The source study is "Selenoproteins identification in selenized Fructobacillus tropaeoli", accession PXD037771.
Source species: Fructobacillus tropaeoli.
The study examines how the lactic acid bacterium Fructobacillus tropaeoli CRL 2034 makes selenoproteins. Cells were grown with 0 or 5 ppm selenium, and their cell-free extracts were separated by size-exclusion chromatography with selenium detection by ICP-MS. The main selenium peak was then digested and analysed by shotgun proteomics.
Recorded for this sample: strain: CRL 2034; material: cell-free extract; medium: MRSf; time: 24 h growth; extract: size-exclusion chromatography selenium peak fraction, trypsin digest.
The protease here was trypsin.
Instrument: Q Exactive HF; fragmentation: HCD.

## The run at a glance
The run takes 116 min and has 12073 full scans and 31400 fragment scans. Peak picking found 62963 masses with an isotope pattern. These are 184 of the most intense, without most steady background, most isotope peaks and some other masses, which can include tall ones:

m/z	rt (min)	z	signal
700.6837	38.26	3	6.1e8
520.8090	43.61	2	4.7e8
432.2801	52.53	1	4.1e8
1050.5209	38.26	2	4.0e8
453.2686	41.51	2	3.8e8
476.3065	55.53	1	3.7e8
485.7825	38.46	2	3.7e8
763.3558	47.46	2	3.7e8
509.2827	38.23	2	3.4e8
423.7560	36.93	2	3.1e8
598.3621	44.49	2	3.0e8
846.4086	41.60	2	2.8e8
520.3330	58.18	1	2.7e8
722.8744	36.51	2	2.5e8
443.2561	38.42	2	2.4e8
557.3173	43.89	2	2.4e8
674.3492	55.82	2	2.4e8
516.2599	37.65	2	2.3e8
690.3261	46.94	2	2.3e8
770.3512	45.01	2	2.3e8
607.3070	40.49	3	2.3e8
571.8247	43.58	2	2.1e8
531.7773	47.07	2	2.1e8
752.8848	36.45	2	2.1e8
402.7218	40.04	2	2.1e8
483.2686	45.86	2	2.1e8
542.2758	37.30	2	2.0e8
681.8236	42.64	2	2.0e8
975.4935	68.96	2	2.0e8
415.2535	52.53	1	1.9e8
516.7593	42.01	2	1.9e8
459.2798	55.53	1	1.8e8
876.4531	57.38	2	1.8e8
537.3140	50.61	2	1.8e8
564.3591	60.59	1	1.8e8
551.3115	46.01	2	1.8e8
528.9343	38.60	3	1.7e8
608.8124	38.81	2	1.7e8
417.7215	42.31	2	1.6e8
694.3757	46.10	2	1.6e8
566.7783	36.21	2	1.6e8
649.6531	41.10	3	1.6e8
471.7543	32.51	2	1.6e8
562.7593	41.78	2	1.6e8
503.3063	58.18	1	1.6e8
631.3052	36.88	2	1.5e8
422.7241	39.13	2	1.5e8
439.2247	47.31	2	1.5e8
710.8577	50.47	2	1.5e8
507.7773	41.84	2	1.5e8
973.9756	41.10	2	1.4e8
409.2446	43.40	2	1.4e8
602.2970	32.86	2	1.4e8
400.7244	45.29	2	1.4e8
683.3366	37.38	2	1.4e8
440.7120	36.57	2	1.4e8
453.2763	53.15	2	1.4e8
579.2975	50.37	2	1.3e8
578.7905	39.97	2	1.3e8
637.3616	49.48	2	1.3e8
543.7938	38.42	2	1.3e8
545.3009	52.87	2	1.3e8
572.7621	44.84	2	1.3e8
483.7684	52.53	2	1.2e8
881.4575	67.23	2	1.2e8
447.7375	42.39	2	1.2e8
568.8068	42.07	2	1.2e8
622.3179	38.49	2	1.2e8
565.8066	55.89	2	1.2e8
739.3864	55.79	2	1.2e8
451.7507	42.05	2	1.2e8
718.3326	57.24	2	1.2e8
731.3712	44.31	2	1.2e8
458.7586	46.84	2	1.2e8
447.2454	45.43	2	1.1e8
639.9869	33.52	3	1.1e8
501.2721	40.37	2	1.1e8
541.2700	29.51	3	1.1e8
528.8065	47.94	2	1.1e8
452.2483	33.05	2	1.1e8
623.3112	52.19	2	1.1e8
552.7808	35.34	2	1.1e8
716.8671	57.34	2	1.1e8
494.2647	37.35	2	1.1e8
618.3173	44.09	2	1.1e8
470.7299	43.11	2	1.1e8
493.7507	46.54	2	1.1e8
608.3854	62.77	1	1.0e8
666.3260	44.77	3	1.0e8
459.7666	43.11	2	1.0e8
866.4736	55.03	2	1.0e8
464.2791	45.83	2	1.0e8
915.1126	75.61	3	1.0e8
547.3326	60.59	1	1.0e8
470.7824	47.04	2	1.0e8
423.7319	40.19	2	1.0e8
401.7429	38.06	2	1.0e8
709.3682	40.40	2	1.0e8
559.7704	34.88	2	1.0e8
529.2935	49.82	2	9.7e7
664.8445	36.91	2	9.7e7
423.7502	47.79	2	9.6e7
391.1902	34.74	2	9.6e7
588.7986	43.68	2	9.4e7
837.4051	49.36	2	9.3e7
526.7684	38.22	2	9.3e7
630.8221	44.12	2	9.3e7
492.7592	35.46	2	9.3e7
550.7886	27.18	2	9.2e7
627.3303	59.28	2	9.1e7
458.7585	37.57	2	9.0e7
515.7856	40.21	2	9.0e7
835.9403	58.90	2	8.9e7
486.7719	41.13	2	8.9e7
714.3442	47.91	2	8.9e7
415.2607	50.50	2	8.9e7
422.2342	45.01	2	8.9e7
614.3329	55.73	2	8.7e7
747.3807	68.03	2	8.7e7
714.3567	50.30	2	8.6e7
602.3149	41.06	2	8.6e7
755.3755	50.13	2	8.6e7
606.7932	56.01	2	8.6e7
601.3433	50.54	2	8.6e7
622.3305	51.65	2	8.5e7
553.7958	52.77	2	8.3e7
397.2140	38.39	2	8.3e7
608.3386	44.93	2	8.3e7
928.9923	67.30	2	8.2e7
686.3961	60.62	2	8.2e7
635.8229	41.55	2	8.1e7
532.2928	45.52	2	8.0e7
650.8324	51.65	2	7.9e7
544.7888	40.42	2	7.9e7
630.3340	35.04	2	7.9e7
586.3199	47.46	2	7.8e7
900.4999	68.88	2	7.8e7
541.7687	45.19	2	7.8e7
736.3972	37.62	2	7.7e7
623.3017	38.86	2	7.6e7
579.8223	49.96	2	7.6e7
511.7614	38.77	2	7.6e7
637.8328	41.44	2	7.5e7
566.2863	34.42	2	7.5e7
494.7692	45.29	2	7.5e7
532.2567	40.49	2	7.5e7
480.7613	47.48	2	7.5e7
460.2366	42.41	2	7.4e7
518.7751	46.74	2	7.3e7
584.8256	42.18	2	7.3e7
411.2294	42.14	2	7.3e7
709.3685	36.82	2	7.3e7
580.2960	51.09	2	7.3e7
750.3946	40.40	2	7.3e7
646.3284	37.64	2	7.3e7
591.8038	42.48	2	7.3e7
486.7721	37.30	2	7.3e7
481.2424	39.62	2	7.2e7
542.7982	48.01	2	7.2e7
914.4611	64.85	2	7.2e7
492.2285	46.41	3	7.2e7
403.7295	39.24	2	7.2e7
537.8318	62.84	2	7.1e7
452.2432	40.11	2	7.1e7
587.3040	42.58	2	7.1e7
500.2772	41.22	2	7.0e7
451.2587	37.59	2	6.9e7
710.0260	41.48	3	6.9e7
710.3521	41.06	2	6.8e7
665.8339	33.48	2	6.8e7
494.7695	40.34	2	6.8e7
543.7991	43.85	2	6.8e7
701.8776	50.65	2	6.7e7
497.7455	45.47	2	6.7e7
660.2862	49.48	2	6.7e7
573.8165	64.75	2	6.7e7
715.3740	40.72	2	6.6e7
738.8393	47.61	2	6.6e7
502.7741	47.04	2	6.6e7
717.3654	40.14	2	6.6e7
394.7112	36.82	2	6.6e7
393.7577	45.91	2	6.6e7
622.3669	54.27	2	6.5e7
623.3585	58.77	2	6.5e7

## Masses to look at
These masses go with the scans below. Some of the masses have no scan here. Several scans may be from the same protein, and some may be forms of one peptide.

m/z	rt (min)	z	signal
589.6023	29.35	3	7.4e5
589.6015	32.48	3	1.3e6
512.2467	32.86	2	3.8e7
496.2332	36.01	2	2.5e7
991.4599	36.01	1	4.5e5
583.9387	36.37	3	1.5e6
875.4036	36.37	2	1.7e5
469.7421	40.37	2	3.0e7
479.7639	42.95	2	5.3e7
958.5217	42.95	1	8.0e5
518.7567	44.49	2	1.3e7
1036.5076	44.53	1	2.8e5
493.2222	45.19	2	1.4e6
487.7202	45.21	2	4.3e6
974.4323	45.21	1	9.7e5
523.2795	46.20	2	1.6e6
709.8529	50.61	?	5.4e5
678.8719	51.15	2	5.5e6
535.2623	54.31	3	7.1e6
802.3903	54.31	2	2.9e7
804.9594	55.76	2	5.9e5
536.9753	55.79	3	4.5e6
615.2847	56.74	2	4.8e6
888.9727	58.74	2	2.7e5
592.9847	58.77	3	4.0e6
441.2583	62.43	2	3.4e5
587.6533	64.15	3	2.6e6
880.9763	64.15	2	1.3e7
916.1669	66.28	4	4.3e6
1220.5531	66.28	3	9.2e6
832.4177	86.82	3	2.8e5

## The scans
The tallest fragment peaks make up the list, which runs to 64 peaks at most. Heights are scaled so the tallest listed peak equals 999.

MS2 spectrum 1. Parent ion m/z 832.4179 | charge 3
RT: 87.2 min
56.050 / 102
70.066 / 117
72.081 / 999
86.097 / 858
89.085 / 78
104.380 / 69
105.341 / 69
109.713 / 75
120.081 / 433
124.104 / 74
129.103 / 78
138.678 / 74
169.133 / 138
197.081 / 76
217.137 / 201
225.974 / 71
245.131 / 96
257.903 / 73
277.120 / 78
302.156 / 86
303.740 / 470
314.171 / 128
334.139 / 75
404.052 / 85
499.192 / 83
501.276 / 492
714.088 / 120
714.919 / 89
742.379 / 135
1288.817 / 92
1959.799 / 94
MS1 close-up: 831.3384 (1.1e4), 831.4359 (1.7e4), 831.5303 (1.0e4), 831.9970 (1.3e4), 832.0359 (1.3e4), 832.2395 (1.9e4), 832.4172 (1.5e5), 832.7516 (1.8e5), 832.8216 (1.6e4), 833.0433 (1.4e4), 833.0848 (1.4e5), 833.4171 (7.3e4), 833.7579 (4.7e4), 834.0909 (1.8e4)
Fragment matches:
immonium P	70.066
immonium V	72.081
immonium L/I	86.097
immonium F	120.081
a_2	217.137
b_2	245.131
FE internal	277.120
b_3	302.156
VVD internal	314.171
DAF internal	334.139
y_4	501.276
y_7-CH4SO	742.379
ID: IMGMVDGVLLVVDAFEGTM(+15.99)PQTR
Assignment confidence: 40%
Other contenders: IMGM(+15.99)VDGVLLVVDAFEGTMPQTR, probability 15%
Positional isomers that this scan does not fully resolve.
Protein: Large ribosomal subunit assembly factor BipA (bipA, A0A3F3H0F6), if the peptide is right

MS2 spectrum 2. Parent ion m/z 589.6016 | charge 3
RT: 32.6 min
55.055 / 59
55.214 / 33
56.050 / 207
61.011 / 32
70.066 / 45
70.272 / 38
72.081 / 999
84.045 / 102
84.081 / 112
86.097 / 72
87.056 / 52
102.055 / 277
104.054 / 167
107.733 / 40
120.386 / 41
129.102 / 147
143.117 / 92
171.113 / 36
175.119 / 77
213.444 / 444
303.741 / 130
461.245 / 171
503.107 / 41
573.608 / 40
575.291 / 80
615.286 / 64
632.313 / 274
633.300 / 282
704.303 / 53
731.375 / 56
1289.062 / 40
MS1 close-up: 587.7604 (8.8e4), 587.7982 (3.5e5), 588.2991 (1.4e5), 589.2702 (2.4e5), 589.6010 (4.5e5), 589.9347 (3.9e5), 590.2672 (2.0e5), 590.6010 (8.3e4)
Fragment matches:
immonium V	72.081
immonium E-H2O	84.045
immonium K-NH3	84.081
immonium N	87.056
immonium E	102.055
immonium M	104.054
AV-CO internal	143.117
AV internal	171.113
y_1	175.119
y_4	461.245
y_5	575.291
y_6-NH3	615.286
y_6	632.313
b_6	704.303
y_7	731.375
ID: KGEM(+15.99)QNMEAVGNGQTR picked at isotope +1
Assignment confidence: 80%
Other contenders: KGEMQNM(+15.99)EAVGNGQTR picked at isotope +1, probability 5%
Positional isomers that this scan does not fully resolve.
Protein: Large ribosomal subunit assembly factor BipA (bipA, A0A3F3H0F6)

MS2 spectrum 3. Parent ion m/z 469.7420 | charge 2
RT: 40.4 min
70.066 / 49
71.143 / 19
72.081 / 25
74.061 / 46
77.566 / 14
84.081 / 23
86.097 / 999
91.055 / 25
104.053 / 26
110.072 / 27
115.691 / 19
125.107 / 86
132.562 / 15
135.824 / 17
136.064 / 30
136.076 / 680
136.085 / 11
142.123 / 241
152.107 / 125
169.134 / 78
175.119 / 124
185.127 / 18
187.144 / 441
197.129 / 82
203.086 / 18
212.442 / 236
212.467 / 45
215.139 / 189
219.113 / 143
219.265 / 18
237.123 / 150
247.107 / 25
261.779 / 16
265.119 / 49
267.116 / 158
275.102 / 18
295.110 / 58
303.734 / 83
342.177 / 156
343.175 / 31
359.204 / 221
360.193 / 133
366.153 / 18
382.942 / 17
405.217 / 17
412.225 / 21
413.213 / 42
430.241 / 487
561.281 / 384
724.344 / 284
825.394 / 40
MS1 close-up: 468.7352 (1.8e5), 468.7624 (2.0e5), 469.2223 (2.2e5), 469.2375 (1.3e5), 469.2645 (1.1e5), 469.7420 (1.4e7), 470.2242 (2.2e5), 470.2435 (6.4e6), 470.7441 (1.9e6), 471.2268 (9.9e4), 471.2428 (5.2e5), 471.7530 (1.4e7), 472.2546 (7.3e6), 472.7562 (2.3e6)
Fragment matches:
immonium P	70.066
immonium T	74.061
immonium L/I	86.097
immonium M	104.053
immonium Y	136.076
y_1	175.119
a_2	187.144
b_2-H2O	197.129
MA internal	203.086
b_2	215.139
TY-CO internal	237.123
TY-H2O internal	247.107
TY internal	265.119
YM-CO internal	267.116
YM internal	295.110
y_3-NH3	342.177
y_3	359.204
b_3-H2O	360.193
y_4-H2O	412.225
y_4-NH3	413.213
y_4	430.241
y_5	561.281
y_6	724.344
y_7	825.394
ID: LTYMAPSR
Assignment confidence: 99%
Protein: Large ribosomal subunit assembly factor BipA (bipA, A0A3F3H0F6)

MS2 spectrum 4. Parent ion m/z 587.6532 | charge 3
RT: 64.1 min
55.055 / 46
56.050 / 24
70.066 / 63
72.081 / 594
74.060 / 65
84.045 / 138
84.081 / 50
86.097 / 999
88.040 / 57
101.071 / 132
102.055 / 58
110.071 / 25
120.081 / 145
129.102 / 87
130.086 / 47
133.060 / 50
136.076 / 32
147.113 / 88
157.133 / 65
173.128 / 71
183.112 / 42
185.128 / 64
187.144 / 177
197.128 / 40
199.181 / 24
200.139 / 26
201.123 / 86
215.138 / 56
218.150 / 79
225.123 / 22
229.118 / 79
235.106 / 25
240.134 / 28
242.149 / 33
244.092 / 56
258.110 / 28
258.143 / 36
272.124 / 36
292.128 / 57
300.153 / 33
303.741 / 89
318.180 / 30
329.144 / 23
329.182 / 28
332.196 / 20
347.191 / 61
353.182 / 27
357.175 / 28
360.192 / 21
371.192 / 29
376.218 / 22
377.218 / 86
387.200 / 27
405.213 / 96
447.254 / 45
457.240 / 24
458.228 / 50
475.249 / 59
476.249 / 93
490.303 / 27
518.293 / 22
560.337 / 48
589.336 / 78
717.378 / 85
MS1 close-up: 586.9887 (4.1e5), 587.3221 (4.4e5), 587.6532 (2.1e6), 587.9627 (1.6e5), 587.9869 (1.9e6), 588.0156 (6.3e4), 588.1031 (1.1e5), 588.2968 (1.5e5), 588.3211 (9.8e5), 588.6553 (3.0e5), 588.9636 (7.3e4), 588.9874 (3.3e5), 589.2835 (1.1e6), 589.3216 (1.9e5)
Fragment matches:
immonium V	72.081
y_1^2+	74.060
immonium E-H2O	84.045
immonium K-NH3	84.081
immonium L/I	86.097
immonium D	88.040
immonium Q	101.071
immonium E	102.055
immonium F	120.081
y_1-H2O	129.102
y_1-NH3	130.086
y_1	147.113
IA-CO internal	157.133
a_2	173.128
b_2-H2O	183.112
IA internal	185.128
y_2-H2O	200.139
b_2	201.123
y_2	218.150
LD internal	229.118
b_3-H2O	240.134
IQ internal	242.149
DQ internal	244.092
QE internal	258.110
b_3	258.143
SGF internal	292.128
ALD internal	300.153
GFI internal	318.180
QEA internal	329.144
y_3-H2O	329.182
FIA internal	332.196
y_3	347.191
EIQ-H2O internal	353.182
LDQ internal	357.175
EIQ internal	371.192
a_4	377.218
b_4-H2O	387.200
b_4	405.213
y_4-H2O	457.240
y_4-NH3	458.228
y_4	475.249
a_5	490.303
b_5	518.293
b_6	589.336
y_6	717.378
ID: LSGFIALDQVEIQEAK
Assignment confidence: 99%
Protein: Large ribosomal subunit assembly factor BipA (bipA, A0A3F3H0F6)

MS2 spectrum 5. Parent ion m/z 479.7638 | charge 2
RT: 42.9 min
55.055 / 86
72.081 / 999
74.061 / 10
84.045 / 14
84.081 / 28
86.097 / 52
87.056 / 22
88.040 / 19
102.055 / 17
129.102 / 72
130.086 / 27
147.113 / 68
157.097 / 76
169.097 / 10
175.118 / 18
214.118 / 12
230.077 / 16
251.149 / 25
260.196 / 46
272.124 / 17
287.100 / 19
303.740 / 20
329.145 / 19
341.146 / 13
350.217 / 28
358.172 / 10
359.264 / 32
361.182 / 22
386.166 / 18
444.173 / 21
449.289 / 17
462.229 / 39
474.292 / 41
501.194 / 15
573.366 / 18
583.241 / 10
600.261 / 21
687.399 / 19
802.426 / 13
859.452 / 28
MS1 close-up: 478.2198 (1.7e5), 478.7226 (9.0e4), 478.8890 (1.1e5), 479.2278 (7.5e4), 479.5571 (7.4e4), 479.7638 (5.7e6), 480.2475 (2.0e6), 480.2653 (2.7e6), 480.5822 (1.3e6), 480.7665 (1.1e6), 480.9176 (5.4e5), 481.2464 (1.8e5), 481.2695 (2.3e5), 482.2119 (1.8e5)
Fragment matches:
immonium V	72.081
immonium K-NH3	84.081
immonium L/I	86.097
immonium N	87.056
immonium D	88.040
a_2	129.102
y_1-NH3	130.086
y_1	147.113
b_2	157.097
NV internal	214.118
DN internal	230.077
y_2	260.196
b_3	272.124
GDN internal	287.100
DNV internal	329.145
a_4	358.172
y_3	359.264
b_4	386.166
DNVD internal	444.173
y_4	474.292
y_5	573.366
b_6-NH3	583.241
b_6	600.261
y_6	687.399
y_7	802.426
y_8	859.452
ID: VGDNVDVLK
Assignment confidence: 99%
Protein: Large ribosomal subunit assembly factor BipA (bipA, A0A3F3H0F6)
Looks chimeric with: IHVVLGNDETGER/3 at m/z 480.25, with y_1 175.118, b_2 251.149, b_3 350.217, y_3 361.182, b_4 449.289, y_4 462.229

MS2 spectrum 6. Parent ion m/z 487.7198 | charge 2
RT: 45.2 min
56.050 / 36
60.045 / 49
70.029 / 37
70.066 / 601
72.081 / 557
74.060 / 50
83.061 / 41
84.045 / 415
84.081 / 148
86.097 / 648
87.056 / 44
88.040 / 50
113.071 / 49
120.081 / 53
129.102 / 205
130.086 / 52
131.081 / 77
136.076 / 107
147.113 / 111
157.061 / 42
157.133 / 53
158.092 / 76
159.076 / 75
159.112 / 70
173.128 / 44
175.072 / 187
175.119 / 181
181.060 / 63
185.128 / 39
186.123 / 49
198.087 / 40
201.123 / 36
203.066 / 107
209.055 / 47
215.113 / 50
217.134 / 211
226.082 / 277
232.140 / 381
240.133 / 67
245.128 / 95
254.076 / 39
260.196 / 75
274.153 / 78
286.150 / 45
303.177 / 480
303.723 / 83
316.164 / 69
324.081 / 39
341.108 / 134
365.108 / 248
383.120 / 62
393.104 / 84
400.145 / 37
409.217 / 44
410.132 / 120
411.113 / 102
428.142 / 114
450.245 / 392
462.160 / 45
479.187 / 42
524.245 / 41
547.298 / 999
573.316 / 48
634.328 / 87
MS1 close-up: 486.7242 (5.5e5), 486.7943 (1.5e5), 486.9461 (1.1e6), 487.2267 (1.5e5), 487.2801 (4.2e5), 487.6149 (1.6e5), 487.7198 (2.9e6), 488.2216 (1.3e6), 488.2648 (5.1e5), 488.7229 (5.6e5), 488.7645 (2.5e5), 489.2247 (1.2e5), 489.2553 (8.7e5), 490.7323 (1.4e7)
Fragment matches:
immonium S	60.045
immonium P	70.066
a_1	84.045
immonium N	87.056
immonium D	88.040
immonium F	120.081
y_1-NH3	158.092
DS-CO internal	175.072
y_1	175.119
a_2	198.087
DS internal	203.066
b_2-NH3	209.055
y_2-NH3	215.113
PF-CO internal	217.134
b_2	226.082
y_2	232.140
PF internal	245.128
y_5^2+	274.153
y_3-NH3	286.150
y_3	303.177
PFA internal	316.164
b_3-NH3	324.081
b_3	341.108
a_4	400.145
b_4-H2O	410.132
b_4-NH3	411.113
b_4	428.142
y_4	450.245
y_5	547.298
y_6	634.328
ID: (-17.03)-QNDSPFAGR
Assignment confidence: 99%
Protein: Large ribosomal subunit assembly factor BipA (bipA, A0A3F3H0F6)

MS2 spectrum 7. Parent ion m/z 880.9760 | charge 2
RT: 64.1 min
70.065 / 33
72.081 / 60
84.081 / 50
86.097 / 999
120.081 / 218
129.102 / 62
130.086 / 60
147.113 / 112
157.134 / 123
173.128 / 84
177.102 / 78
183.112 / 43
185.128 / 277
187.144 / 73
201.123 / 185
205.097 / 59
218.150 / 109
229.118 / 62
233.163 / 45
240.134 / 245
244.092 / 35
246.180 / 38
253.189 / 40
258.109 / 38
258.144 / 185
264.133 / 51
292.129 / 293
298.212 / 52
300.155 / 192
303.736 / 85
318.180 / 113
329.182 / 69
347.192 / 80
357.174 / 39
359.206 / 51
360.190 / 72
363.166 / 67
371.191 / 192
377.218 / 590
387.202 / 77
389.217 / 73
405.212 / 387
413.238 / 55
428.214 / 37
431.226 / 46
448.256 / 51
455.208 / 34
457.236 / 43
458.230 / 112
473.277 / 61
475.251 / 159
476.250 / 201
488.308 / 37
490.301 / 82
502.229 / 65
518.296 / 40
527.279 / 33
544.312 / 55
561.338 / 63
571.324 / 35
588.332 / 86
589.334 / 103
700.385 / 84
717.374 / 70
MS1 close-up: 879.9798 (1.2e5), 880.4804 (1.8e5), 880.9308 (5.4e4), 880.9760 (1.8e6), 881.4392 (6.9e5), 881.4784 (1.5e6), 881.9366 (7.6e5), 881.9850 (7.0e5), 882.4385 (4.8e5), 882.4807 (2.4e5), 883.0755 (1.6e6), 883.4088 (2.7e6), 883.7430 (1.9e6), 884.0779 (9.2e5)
Same neutral mass as scan 4, at another charge and at about the same time. The peaks in common include scan 4's b_4, b_5, b_6, y_1, y_2, y_3, y_4 and y_6.
Fragment matches:
immonium V	72.081
immonium K-NH3	84.081
immonium L/I	86.097
immonium F	120.081
y_1-H2O	129.102
y_1-NH3	130.086
y_1	147.113
IA-CO internal	157.134
a_2	173.128
GF-CO internal	177.102
b_2-H2O	183.112
IA internal	185.128
b_2	201.123
GF internal	205.097
y_2	218.150
LD internal	229.118
b_3-H2O	240.134
DQ internal	244.092
QE internal	258.109
b_3	258.144
SGF internal	292.129
IAL internal	298.212
ALD internal	300.155
GFI internal	318.180
y_3-H2O	329.182
y_3	347.192
LDQ internal	357.174
EIQ internal	371.191
a_4	377.218
b_4-H2O	387.202
GFIA internal	389.217
b_4	405.212
IALD internal	413.238
ALDQ internal	428.214
y_4-H2O	457.236
y_4	475.251
a_5	490.301
b_5	518.296
a_6	561.338
b_6-H2O	571.324
y_5	588.332
b_6	589.334
y_6	717.374
ID: LSGFIALDQVEIQEAK
Assignment confidence: 99%
Protein: Large ribosomal subunit assembly factor BipA (bipA, A0A3F3H0F6)

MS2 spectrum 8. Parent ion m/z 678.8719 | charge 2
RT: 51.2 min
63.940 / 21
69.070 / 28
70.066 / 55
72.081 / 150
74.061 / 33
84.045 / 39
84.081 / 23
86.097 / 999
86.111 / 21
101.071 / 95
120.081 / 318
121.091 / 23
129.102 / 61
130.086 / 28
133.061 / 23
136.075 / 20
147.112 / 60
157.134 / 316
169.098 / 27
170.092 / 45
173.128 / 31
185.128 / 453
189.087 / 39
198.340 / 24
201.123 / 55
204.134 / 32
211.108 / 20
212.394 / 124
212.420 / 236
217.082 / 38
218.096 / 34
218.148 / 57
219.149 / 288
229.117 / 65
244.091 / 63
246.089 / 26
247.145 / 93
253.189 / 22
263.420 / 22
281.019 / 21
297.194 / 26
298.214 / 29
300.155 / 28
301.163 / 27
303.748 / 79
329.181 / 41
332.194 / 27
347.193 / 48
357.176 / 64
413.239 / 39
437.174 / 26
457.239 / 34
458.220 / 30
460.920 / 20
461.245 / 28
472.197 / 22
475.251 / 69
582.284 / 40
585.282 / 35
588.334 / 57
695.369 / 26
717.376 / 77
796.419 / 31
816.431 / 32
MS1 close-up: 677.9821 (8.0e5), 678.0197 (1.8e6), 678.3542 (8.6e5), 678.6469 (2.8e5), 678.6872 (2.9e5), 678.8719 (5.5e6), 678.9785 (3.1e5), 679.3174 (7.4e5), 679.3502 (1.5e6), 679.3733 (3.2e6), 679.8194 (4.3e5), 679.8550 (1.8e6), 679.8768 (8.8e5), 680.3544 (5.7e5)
Against scan 7, the neutral mass is about 404.21 Da lighter. Shared peaks include scan 7's y_1, y_2, y_3, y_4, y_5 and y_6. Moved by the same mass: scan 7's b_6 to 185.128 (b_2 here).
Fragment matches:
immonium V	72.081
immonium E-H2O	84.045
immonium K-NH3	84.081
immonium L/I	86.097
immonium Q	101.071
y_1-H2O	129.102
y_1-NH3	130.086
y_1	147.112
a_2	157.134
b_2	185.128
y_2-NH3	201.123
y_2	218.148
LD internal	229.117
DQ internal	244.091
b_3	298.214
ALD internal	300.155
y_3-H2O	329.181
y_3	347.193
LDQ internal	357.176
b_4	413.239
y_4-H2O	457.239
y_4-NH3	458.220
y_4	475.251
y_5	588.334
y_6	717.376
ID: IALDQVEIQEAK
Assignment confidence: 99%
Protein: Large ribosomal subunit assembly factor BipA (bipA, A0A3F3H0F6)

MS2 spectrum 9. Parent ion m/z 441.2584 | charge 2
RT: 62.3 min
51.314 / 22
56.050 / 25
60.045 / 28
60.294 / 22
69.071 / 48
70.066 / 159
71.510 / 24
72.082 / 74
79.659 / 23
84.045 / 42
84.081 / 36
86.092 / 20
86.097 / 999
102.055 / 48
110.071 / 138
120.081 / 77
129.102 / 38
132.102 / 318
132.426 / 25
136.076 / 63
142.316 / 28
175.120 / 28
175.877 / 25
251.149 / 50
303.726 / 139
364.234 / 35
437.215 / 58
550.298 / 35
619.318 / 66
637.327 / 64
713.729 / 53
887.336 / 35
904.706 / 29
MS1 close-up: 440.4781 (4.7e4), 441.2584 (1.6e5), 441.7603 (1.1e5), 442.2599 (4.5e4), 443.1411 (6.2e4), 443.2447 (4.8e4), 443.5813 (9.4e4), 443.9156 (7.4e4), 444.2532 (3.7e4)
Fragment matches:
immonium S	60.045
immonium E-H2O	84.045
immonium L/I	86.097
immonium E	102.055
immonium H	110.071
y_1	132.102
LH internal	251.149
LHL internal	364.234
b_4	437.215
b_5	550.298
b_6-H2O	619.318
b_6	637.327
ID: GELHLSIL
Assignment confidence: 95%
Protein: Large ribosomal subunit assembly factor BipA (bipA, A0A3F3H0F6)

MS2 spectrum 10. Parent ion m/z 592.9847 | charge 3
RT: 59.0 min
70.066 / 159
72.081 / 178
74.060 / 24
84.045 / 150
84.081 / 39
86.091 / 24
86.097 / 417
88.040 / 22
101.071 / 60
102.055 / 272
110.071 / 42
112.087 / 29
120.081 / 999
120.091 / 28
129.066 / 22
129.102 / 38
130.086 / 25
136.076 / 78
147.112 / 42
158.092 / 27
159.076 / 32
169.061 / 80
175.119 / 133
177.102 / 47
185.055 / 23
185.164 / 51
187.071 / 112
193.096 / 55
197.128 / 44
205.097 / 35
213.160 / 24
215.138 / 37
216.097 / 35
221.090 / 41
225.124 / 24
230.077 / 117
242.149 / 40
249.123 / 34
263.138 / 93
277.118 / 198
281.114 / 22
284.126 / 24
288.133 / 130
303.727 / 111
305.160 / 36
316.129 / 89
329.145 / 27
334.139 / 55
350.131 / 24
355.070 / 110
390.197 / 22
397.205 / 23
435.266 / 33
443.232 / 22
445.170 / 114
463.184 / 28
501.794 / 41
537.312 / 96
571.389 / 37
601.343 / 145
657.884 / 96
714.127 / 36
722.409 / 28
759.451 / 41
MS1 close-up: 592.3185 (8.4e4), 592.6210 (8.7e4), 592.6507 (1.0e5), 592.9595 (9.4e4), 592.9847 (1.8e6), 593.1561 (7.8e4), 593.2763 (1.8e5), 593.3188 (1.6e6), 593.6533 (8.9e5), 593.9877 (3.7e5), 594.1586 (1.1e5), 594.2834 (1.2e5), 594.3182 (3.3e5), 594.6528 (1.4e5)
Fragment matches:
immonium P	70.066
immonium V	72.081
immonium E-H2O	84.045
immonium L/I	86.097
immonium Q	101.071
a_1	102.055
immonium R-NH3	112.087
immonium F	120.081
y_1-NH3	158.092
a_2	159.076
b_2-H2O	169.061
y_1	175.119
GF-CO internal	177.102
VI-CO internal	185.164
b_2	187.071
GF internal	205.097
VI internal	213.160
LQ internal	242.149
FE-CO internal	249.123
FE internal	277.118
y_2-NH3	305.160
b_3-H2O	316.129
b_3	334.139
y_3	435.266
b_4-H2O	445.170
b_4	463.184
y_8^2+	501.794
y_9^2+	537.312
y_10^2+	601.343
y_11^2+	657.884
y_12^2+	722.409
y_6	759.451
ID: EGFELQASRPQVIFR
Assignment confidence: 99%
Protein: Large ribosomal subunit assembly factor BipA (bipA, A0A3F3H0F6)

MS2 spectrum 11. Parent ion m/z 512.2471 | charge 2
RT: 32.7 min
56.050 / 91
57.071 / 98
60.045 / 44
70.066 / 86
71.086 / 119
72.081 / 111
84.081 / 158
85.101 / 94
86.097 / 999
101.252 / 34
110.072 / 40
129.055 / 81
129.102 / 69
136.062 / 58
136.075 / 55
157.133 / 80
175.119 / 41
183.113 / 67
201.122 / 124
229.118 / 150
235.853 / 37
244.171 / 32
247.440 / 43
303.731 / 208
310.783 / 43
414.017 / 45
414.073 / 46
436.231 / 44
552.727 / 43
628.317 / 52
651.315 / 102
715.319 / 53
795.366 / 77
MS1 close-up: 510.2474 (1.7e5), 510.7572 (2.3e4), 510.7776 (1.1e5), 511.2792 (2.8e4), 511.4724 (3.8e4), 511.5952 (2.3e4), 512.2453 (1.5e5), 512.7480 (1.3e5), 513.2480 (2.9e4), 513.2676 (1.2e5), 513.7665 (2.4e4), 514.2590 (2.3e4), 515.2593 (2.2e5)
Fragment matches:
immonium S	60.045
immonium L/I	86.097
y_1	175.119
a_2	201.122
b_2	229.118
y_3	436.231
y_5	651.315
y_7	795.366
ID: LDGSSQNFR
Assignment confidence: 60%
Protein: Large ribosomal subunit assembly factor BipA (bipA, A0A3F3H0F6), if the peptide is right

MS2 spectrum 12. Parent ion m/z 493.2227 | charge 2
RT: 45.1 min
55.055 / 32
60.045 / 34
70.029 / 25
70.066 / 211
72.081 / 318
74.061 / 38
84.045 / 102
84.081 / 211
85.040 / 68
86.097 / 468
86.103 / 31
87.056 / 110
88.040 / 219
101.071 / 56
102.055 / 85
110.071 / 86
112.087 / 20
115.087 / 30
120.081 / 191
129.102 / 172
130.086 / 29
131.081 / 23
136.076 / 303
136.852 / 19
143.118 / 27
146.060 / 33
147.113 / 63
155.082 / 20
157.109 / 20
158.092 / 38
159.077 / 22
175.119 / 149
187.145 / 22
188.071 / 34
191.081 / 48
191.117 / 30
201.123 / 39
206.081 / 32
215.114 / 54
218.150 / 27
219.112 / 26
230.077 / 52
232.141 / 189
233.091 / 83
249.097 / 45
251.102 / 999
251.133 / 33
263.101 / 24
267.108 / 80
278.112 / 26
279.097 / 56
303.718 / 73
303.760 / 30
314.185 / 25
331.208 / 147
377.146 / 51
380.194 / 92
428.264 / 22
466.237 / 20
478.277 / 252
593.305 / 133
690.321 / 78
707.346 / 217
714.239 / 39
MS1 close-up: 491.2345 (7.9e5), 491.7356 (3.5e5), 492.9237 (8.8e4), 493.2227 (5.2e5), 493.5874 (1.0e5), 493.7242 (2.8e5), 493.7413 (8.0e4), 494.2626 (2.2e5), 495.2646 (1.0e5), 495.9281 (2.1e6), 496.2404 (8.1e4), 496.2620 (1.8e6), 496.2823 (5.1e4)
Fragment matches:
immonium V	72.081
immonium N	87.056
a_1	88.040
immonium R-NH3	112.087
immonium F	120.081
immonium Y	136.076
y_1-H2O	157.109
y_1-NH3	158.092
y_1	175.119
y_2-NH3	215.114
ND internal	230.077
y_2	232.141
a_2	251.102
DF internal	263.101
YN internal	278.112
b_2	279.097
y_3-NH3	314.185
y_3	331.208
NDF internal	377.146
y_4	478.277
y_5	593.305
y_6-NH3	690.321
y_6	707.346
ID: DYNDFVGR
Assignment confidence: 99%
Protein: Large ribosomal subunit assembly factor BipA (bipA, A0A3F3H0F6)

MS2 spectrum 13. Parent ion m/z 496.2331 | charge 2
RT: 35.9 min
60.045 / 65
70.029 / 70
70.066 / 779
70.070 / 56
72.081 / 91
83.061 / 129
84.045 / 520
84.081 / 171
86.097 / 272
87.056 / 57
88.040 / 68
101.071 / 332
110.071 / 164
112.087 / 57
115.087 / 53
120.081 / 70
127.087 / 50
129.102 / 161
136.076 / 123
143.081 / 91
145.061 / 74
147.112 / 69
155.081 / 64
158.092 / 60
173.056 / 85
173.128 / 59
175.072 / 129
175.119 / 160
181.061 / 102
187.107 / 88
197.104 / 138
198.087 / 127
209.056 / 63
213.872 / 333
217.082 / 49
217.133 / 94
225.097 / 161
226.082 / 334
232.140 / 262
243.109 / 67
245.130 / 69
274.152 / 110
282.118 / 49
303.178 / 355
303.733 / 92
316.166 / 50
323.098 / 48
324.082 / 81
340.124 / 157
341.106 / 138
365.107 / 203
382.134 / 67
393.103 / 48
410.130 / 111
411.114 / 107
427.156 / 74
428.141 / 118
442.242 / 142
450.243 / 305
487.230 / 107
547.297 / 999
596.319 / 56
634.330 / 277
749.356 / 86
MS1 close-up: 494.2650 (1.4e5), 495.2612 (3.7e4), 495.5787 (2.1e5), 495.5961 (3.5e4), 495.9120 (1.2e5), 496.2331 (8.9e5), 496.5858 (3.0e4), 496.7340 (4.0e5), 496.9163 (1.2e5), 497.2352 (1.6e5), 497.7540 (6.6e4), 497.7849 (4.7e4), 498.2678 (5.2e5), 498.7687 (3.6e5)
Compared with scan 6, the neutral mass is about 17.03 Da heavier. Shared peaks include that scan's y_1, y_2, y_3, y_4, y_5, y_5^2+ and y_6. Shifted by that mass: scan 6's b_2 to 243.109.
Fragment matches:
immonium S	60.045
immonium P	70.066
immonium Q-NH3	84.045
immonium N	87.056
immonium D	88.040
a_1	101.071
immonium R-NH3	112.087
immonium F	120.081
y_1-NH3	158.092
y_1	175.119
PF-CO internal	217.133
b_2-H2O	225.097
b_2-NH3	226.082
y_2	232.140
b_2	243.109
PF internal	245.130
y_5^2+	274.152
y_3	303.178
PFA internal	316.166
b_3-H2O	340.124
b_3-NH3	341.106
b_4-H2O	427.156
b_4-NH3	428.141
y_4	450.243
parent-H2O^2+	487.230
y_5	547.297
y_6	634.330
y_7	749.356
ID: QNDSPFAGR
Assignment confidence: 99%
Protein: Large ribosomal subunit assembly factor BipA (bipA, A0A3F3H0F6)

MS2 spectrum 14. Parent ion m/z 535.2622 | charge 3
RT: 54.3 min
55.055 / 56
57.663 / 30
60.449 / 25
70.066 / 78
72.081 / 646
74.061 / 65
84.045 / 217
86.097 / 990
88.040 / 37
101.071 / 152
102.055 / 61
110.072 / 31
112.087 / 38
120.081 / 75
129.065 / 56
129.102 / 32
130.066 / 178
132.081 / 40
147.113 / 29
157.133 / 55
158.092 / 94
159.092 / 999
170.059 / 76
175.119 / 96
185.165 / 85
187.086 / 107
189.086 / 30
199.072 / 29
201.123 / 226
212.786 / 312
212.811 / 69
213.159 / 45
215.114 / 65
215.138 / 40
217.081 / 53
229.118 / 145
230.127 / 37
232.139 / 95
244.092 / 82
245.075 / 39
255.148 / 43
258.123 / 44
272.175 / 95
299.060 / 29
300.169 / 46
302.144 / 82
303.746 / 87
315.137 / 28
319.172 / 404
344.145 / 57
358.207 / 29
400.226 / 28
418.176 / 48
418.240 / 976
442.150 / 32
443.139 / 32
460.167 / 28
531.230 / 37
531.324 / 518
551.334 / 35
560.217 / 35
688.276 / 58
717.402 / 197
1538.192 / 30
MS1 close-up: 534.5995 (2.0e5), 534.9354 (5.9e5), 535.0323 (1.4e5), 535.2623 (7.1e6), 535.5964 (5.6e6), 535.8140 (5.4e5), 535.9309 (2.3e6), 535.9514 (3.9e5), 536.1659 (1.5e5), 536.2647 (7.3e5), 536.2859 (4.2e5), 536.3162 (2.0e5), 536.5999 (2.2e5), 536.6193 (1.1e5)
Fragment matches:
immonium V	72.081
immonium T	74.061
immonium E-H2O	84.045
immonium L/I	86.097
immonium D	88.040
immonium Q	101.071
immonium E	102.055
immonium R-NH3	112.087
AG internal	129.065
y_1-NH3	158.092
immonium W	159.092
y_1	175.119
LV-CO internal	185.165
DT-CO internal	189.086
DT-H2O internal	199.072
a_2	201.123
LV internal	213.159
y_2-NH3	215.114
DT internal	217.081
b_2	229.118
AW-CO internal	230.127
y_2	232.139
DQ internal	244.092
ED internal	245.075
AW internal	258.123
WL-CO internal	272.175
WL internal	300.169
y_3-NH3	302.144
y_3	319.172
b_3	344.145
y_4-H2O	400.226
y_4	418.240
DTDQ internal	460.167
y_5	531.324
b_5	560.217
b_6	688.276
y_6	717.402
ID: VEDTDQAGAWLVSGR
Assignment confidence: 99%
Protein: Large ribosomal subunit assembly factor BipA (bipA, A0A3F3H0F6)

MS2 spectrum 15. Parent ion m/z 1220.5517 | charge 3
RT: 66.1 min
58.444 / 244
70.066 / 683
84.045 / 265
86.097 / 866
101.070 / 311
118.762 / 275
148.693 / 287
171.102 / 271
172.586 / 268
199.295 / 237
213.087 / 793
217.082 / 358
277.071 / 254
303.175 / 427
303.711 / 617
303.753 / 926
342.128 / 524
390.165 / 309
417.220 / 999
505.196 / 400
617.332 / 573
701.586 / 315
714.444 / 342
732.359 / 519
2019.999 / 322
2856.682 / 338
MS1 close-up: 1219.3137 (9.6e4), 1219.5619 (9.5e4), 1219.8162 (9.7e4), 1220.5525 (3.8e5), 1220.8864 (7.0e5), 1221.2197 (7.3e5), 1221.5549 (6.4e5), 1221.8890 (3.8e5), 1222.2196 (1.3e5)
Fragment matches:
immonium P	70.066
immonium E-H2O	84.045
immonium L/I	86.097
immonium Q	101.070
y_2	303.175
PDE internal	342.128
EPY internal	390.165
y_3	417.220
PDEY internal	505.196
y_5	617.332
y_6	732.359
ID: EEDGQTTEPYESIQIDTPDEYSSTVIDSLNQR
Assignment confidence: 60%
Protein: Large ribosomal subunit assembly factor BipA (bipA, A0A3F3H0F6), if the peptide is right

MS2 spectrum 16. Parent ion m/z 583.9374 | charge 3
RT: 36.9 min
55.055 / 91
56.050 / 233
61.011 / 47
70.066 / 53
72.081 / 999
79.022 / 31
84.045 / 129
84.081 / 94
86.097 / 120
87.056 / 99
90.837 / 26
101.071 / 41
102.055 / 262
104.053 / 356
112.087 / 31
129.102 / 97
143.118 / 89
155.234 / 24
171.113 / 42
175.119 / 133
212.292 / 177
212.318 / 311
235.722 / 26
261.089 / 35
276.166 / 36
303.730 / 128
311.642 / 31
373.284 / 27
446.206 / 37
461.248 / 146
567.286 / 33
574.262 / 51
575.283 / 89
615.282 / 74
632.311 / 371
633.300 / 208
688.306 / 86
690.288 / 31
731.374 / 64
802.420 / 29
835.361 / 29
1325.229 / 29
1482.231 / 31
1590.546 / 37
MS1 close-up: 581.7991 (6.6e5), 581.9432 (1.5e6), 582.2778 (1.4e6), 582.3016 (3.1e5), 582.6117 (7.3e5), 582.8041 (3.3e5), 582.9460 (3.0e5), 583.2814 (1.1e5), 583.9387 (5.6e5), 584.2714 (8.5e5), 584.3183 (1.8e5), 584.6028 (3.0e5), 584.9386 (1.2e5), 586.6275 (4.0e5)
Fragment matches:
immonium V	72.081
immonium E-H2O	84.045
immonium K-NH3	84.081
immonium N	87.056
immonium Q	101.071
immonium E	102.055
immonium M	104.053
immonium R-NH3	112.087
AV-CO internal	143.118
AV internal	171.113
y_1	175.119
EM internal	261.089
y_2	276.166
b_4	446.206
y_4	461.248
b_5	574.262
y_5	575.283
y_6-NH3	615.282
y_6	632.311
b_6	688.306
y_7	731.374
y_8	802.420
ID: KGEMQNMEAVGNGQTR
Assignment confidence: 99%
Protein: Large ribosomal subunit assembly factor BipA (bipA, A0A3F3H0F6)

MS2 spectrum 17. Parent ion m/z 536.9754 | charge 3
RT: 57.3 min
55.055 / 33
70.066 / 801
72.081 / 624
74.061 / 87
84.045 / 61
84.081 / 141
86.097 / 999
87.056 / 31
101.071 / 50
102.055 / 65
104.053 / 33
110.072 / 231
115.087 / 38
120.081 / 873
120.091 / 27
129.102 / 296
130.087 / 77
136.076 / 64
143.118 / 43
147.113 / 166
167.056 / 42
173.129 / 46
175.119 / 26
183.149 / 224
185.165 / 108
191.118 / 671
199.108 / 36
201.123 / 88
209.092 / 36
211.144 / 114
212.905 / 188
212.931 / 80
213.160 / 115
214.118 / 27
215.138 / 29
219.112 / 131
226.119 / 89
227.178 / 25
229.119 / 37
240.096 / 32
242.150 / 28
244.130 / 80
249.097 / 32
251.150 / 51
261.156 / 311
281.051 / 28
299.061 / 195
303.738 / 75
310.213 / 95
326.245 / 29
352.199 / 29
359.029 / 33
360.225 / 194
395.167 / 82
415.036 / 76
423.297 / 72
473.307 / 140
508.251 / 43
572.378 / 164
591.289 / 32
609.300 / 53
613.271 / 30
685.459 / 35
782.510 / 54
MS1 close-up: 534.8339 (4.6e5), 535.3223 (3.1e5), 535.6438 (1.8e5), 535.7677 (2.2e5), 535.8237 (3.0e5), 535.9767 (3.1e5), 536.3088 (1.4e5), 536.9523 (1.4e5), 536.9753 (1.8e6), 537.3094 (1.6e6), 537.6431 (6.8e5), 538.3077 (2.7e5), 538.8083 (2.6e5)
Fragment matches:
immonium P	70.066
immonium V	72.081
y_1^2+	74.061
immonium E-H2O	84.045
immonium K-NH3	84.081
immonium L/I	86.097
immonium N	87.056
immonium Q	101.071
immonium E	102.055
immonium H	110.072
immonium F	120.081
y_1-H2O	129.102
y_1-NH3	130.087
y_1	147.113
PI-CO internal	183.149
IV-CO internal	185.165
a_2	191.118
TP internal	199.108
PI internal	211.144
IV internal	213.160
VN internal	214.118
LT internal	215.138
b_2	219.112
y_2-NH3	244.130
HL internal	251.150
y_2	261.156
PIV internal	310.213
IVI internal	326.245
HLT internal	352.199
y_3	360.225
EQH internal	395.167
PIVI internal	423.297
y_4	473.307
EQHL internal	508.251
y_5	572.378
b_5	613.271
y_6	685.459
y_7	782.510
ID: AFEQHLTPIVIVNK
Assignment confidence: 99%
Protein: Large ribosomal subunit assembly factor BipA (bipA, A0A3F3H0F6)

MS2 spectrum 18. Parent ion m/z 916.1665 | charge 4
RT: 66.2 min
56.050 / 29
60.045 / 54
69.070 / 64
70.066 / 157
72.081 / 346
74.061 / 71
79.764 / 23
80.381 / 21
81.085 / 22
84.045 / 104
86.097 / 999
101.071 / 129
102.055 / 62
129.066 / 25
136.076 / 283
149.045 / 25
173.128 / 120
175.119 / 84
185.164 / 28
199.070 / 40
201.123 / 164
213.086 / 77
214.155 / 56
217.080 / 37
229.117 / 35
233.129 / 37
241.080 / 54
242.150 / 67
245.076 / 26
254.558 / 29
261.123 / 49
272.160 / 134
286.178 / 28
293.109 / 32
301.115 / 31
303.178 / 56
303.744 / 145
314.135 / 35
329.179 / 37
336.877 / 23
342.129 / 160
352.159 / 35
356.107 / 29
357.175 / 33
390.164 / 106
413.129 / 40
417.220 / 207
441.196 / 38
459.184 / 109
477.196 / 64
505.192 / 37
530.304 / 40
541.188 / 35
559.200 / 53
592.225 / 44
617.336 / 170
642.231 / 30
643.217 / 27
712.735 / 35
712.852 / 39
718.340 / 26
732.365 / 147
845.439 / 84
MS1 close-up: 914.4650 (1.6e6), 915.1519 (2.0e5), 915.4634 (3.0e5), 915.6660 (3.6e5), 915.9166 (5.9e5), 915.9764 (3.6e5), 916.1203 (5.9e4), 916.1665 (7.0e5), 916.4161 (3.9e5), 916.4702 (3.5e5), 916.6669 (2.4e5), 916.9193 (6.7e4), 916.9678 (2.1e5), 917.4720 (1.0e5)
Fragment matches:
immonium S	60.045
immonium P	70.066
immonium V	72.081
immonium T	74.061
immonium E-H2O	84.045
immonium L/I	86.097
immonium Q	101.071
a_1	102.055
immonium Y	136.076
SI-CO internal	173.128
y_1	175.119
ES-H2O internal	199.070
SI internal	201.123
PD internal	213.086
IQ-CO internal	214.155
ES internal	217.080
ID internal	229.117
PY-CO internal	233.129
b_2-H2O	241.080
IQ internal	242.150
ED internal	245.076
PY internal	261.123
DGQ internal	301.115
y_2	303.178
DTP internal	314.135
SIQ internal	329.179
PDE internal	342.129
b_3-H2O	356.107
QID internal	357.175
EPY internal	390.164
b_4-H2O	413.129
y_3	417.220
PYES internal	477.196
PDEY internal	505.192
y_4	530.304
b_5-H2O	541.188
b_5	559.200
PDEYS internal	592.225
y_5	617.336
b_6-H2O	642.231
b_6-NH3	643.217
PYESIQ internal	718.340
y_6	732.365
y_7	845.439
ID: EEDGQTTEPYESIQIDTPDEYSSTVIDSLNQR picked at isotope +2
Assignment confidence: 90%
Protein: Large ribosomal subunit assembly factor BipA (bipA, A0A3F3H0F6)

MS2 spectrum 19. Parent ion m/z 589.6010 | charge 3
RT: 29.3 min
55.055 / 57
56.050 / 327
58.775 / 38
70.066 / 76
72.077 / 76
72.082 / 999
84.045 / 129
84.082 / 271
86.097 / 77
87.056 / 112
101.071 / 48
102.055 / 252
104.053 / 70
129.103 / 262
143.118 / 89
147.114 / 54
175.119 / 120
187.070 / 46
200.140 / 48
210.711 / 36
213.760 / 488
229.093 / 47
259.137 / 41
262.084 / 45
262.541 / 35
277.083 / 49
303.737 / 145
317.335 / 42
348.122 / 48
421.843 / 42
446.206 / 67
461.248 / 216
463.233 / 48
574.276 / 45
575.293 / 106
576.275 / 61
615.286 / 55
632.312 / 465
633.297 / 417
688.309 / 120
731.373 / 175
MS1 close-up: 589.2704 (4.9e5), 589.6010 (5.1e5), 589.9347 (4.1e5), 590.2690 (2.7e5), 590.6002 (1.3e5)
Fragment matches:
immonium V	72.082
immonium E-H2O	84.045
immonium K-NH3	84.082
immonium N	87.056
immonium Q	101.071
immonium E	102.055
immonium M	104.053
y_1	175.119
GE internal	187.070
GNG internal	229.093
y_2-NH3	259.137
NM(+15.99) internal	262.084
M(+15.99)E internal	277.083
M(+15.99)EA internal	348.122
b_4	446.206
y_4	461.248
y_5	575.293
y_6-NH3	615.286
y_6	632.312
b_6	688.309
y_7	731.373
ID: KGEMQNM(+15.99)EAVGNGQTR picked at isotope +1
Assignment confidence: 75%
Other contenders: KGEMQNM(+15.99)EAVGN(+0.98)GQTR, probability 10%; KGEMQN(+0.98)M(+15.99)EAVGNGQTR, probability 5%
Either deamidation, or the instrument picked a heavier isotope.
Protein: Large ribosomal subunit assembly factor BipA (bipA, A0A3F3H0F6)

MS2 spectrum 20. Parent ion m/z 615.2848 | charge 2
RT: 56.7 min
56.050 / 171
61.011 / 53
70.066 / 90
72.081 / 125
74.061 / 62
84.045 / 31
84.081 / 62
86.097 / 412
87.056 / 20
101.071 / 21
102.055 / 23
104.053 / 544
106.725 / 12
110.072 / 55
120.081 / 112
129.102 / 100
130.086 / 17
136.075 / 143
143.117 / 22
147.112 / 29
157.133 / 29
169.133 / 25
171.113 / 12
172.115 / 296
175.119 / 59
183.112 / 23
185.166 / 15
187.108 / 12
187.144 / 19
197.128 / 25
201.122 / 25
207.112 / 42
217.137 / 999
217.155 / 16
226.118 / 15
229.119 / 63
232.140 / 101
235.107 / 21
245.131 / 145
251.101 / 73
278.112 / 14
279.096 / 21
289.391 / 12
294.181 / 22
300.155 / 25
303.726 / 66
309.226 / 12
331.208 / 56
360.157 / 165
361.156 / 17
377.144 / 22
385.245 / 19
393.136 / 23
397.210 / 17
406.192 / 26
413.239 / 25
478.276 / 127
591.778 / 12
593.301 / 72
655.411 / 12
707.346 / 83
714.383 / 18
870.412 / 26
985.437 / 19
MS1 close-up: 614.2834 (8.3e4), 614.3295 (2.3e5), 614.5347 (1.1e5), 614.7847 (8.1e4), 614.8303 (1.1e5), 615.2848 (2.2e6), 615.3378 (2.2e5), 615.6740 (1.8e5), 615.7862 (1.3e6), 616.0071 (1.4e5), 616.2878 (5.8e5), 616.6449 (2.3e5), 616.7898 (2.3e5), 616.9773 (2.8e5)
Relative to scan 12, this peptide measures about 244.12 Da heavier. Recurring here: that scan's y_1, y_2, y_3, y_4, y_5 and y_6.
Fragment matches:
immonium V	72.081
immonium L/I	86.097
immonium N	87.056
immonium M	104.053
immonium F	120.081
immonium Y	136.075
y_1	175.119
LD-CO internal	201.122
a_2	217.137
LD internal	229.119
y_2	232.140
b_2	245.131
DY-CO internal	251.101
YN internal	278.112
DY internal	279.096
y_3	331.208
b_3	360.157
NDF internal	377.144
y_4	478.276
y_5	593.301
y_6	707.346
y_7	870.412
y_8	985.437
ID: MLDYNDFVGR
Assignment confidence: 99%
Protein: Large ribosomal subunit assembly factor BipA (bipA, A0A3F3H0F6)

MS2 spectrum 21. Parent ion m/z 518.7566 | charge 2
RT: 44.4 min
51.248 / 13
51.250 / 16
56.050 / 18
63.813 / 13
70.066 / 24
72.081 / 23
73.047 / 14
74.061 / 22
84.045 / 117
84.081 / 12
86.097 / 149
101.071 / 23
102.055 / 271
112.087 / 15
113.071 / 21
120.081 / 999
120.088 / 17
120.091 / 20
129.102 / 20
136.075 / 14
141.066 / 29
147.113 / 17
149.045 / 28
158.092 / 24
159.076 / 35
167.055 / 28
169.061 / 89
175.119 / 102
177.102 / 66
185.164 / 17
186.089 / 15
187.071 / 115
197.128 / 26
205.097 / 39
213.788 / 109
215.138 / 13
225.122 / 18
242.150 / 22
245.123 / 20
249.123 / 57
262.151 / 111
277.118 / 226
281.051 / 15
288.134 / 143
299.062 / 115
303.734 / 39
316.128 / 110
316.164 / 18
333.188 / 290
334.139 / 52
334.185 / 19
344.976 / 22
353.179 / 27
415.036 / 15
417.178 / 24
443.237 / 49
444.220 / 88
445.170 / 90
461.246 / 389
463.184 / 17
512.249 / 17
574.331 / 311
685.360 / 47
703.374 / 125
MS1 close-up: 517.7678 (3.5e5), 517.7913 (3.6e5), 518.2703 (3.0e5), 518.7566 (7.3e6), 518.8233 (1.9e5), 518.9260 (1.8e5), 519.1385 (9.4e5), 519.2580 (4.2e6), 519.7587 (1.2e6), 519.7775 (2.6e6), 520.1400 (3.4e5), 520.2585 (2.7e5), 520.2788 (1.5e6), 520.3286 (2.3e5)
Compared with scan 10, this peptide measures about 740.43 Da lighter. Recurring here: scan 10's b_2, b_3, b_4 and y_1.
Fragment matches:
immonium E-H2O	84.045
immonium L/I	86.097
immonium Q	101.071
a_1	102.055
immonium R-NH3	112.087
immonium F	120.081
y_1-NH3	158.092
a_2	159.076
b_2-H2O	169.061
y_1	175.119
GF-CO internal	177.102
b_2	187.071
GF internal	205.097
LQ internal	242.150
y_2-NH3	245.123
FE-CO internal	249.123
y_2	262.151
FE internal	277.118
b_3-H2O	316.128
y_3-NH3	316.164
y_3	333.188
b_3	334.139
y_4-H2O	443.237
y_4-NH3	444.220
b_4-H2O	445.170
y_4	461.246
b_4	463.184
y_5	574.331
y_6-H2O	685.360
y_6	703.374
ID: EGFELQASR
Assignment confidence: 99%
Protein: Large ribosomal subunit assembly factor BipA (bipA, A0A3F3H0F6)

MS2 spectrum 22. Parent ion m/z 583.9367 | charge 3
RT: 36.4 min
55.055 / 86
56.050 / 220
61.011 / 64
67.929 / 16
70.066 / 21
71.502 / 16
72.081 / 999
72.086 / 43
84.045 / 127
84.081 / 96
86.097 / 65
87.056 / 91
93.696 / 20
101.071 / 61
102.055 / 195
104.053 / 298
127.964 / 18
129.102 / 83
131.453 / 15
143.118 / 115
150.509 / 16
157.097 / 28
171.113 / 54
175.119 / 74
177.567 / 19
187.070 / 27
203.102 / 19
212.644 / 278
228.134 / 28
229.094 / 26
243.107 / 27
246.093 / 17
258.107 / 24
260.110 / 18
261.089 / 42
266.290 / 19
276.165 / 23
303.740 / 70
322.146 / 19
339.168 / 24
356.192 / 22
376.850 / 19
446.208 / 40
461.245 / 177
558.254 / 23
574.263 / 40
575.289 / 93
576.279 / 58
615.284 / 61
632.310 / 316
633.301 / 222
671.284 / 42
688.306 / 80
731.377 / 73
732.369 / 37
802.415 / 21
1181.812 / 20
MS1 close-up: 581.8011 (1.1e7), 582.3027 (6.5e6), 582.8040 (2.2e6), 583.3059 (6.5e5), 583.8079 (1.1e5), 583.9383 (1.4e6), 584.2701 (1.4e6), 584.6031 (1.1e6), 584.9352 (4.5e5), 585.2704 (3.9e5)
Same precursor as scan 16 and at about the same time. Shared peaks include that scan's b_6, y_1, y_2, y_4, y_5, y_6, y_7 and y_8.
Fragment matches:
immonium V	72.081
immonium E-H2O	84.045
immonium K-NH3	84.081
immonium N	87.056
immonium Q	101.071
immonium E	102.055
immonium M	104.053
VG-CO internal	129.102
AV-CO internal	143.118
VG internal	157.097
AV internal	171.113
y_1	175.119
GE internal	187.070
AVG internal	228.134
GNG internal	229.094
QN internal	243.107
EM internal	261.089
y_2	276.165
b_4	446.208
y_4	461.245
b_5	574.263
y_5	575.289
y_6-NH3	615.284
y_6	632.310
b_6-NH3	671.284
b_6	688.306
y_7	731.377
y_8	802.415
ID: KGEMQNMEAVGNGQTR
Assignment confidence: 99%
Protein: Large ribosomal subunit assembly factor BipA (bipA, A0A3F3H0F6)

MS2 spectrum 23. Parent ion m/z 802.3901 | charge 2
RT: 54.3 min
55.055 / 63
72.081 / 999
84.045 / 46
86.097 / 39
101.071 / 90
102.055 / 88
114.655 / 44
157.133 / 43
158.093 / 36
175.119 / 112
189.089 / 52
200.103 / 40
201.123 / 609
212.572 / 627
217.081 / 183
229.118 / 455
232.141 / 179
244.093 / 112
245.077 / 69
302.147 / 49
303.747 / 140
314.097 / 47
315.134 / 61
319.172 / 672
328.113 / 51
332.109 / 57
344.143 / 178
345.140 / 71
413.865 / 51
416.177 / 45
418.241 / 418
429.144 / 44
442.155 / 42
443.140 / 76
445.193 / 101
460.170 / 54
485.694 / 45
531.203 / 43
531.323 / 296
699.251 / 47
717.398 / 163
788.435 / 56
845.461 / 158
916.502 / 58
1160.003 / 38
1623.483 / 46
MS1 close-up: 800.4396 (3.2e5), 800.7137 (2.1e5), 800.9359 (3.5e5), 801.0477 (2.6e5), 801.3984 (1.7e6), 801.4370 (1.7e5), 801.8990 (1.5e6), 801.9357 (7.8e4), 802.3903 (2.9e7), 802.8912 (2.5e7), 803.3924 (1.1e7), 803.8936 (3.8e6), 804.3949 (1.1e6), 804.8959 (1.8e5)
Same neutral mass as scan 14, in a different charge state and at about the same time. The peaks in common include scan 14's b_2, b_3, y_1, y_2, y_3, y_4, y_5 and y_6.
Fragment matches:
immonium V	72.081
immonium E-H2O	84.045
immonium L/I	86.097
immonium Q	101.071
immonium E	102.055
y_1-NH3	158.093
y_1	175.119
DT-CO internal	189.089
QA internal	200.103
a_2	201.123
DT internal	217.081
b_2	229.118
y_2	232.141
DQ internal	244.093
ED internal	245.077
y_3-NH3	302.147
DTD-H2O internal	314.097
y_3	319.172
DTD internal	332.109
b_3	344.143
TDQ internal	345.140
TDQA internal	416.177
y_4	418.241
b_4	445.193
DTDQ internal	460.170
y_5	531.323
y_6	717.398
y_7	788.435
y_8	845.461
y_9	916.502
ID: VEDTDQAGAWLVSGR
Assignment confidence: 99%
Protein: Large ribosomal subunit assembly factor BipA (bipA, A0A3F3H0F6)

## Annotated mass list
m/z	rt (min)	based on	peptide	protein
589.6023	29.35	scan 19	KGEMQNM(+15.99)EAVGNGQTR picked at isotope +1 (uncertain)	bipA
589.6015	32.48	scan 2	KGEM(+15.99)QNMEAVGNGQTR picked at isotope +1 (site uncertain)	bipA
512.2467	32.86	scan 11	LDGSSQNFR (uncertain)	bipA, if the peptide is right
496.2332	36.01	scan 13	QNDSPFAGR	bipA
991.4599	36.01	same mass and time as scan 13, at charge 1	QNDSPFAGR	bipA
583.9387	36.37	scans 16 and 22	KGEMQNMEAVGNGQTR	bipA
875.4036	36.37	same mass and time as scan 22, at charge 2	KGEMQNMEAVGNGQTR	bipA
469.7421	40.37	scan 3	LTYMAPSR	bipA
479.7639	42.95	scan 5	VGDNVDVLK	bipA
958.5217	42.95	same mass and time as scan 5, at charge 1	VGDNVDVLK	bipA
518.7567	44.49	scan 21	EGFELQASR	bipA
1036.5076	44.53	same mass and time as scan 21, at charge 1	EGFELQASR	bipA
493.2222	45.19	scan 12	DYNDFVGR	bipA
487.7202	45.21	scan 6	(-17.03)-QNDSPFAGR	bipA
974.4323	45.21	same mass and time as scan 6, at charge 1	(-17.03)-QNDSPFAGR	bipA
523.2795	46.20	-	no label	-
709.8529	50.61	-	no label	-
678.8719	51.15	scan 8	IALDQVEIQEAK	bipA
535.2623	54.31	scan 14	VEDTDQAGAWLVSGR	bipA
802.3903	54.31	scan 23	VEDTDQAGAWLVSGR	bipA
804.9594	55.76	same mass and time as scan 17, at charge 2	AFEQHLTPIVIVNK	bipA
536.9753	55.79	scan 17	AFEQHLTPIVIVNK	bipA
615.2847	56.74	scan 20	MLDYNDFVGR	bipA
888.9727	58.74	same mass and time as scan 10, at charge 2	EGFELQASRPQVIFR	bipA
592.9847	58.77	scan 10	EGFELQASRPQVIFR	bipA
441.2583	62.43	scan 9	GELHLSIL	bipA
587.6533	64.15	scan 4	LSGFIALDQVEIQEAK	bipA
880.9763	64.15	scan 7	LSGFIALDQVEIQEAK	bipA
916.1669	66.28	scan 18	EEDGQTTEPYESIQIDTPDEYSSTVIDSLNQR picked at isotope +2	bipA
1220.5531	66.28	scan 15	EEDGQTTEPYESIQIDTPDEYSSTVIDSLNQR (uncertain)	bipA, if the peptide is right
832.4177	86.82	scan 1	IMGMVDGVLLVVDAFEGTM(+15.99)PQTR (only a guess)	bipA, if the peptide is right

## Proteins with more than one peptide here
- Scans 2, 3, 4, 5, 6, 7, 8, 9, 10, 12, 13, 14, 16, 17, 18, 19, 20, 21, 22 and 23: 14 peptides of Large ribosomal subunit assembly factor BipA (bipA, A0A3F3H0F6). These scans cover residues 121-134, 218-227, 240-248, 261-276, 320-328, 354-376 and 383-453 of its 612 residues. Scans 1, 11 and 15 may belong here too.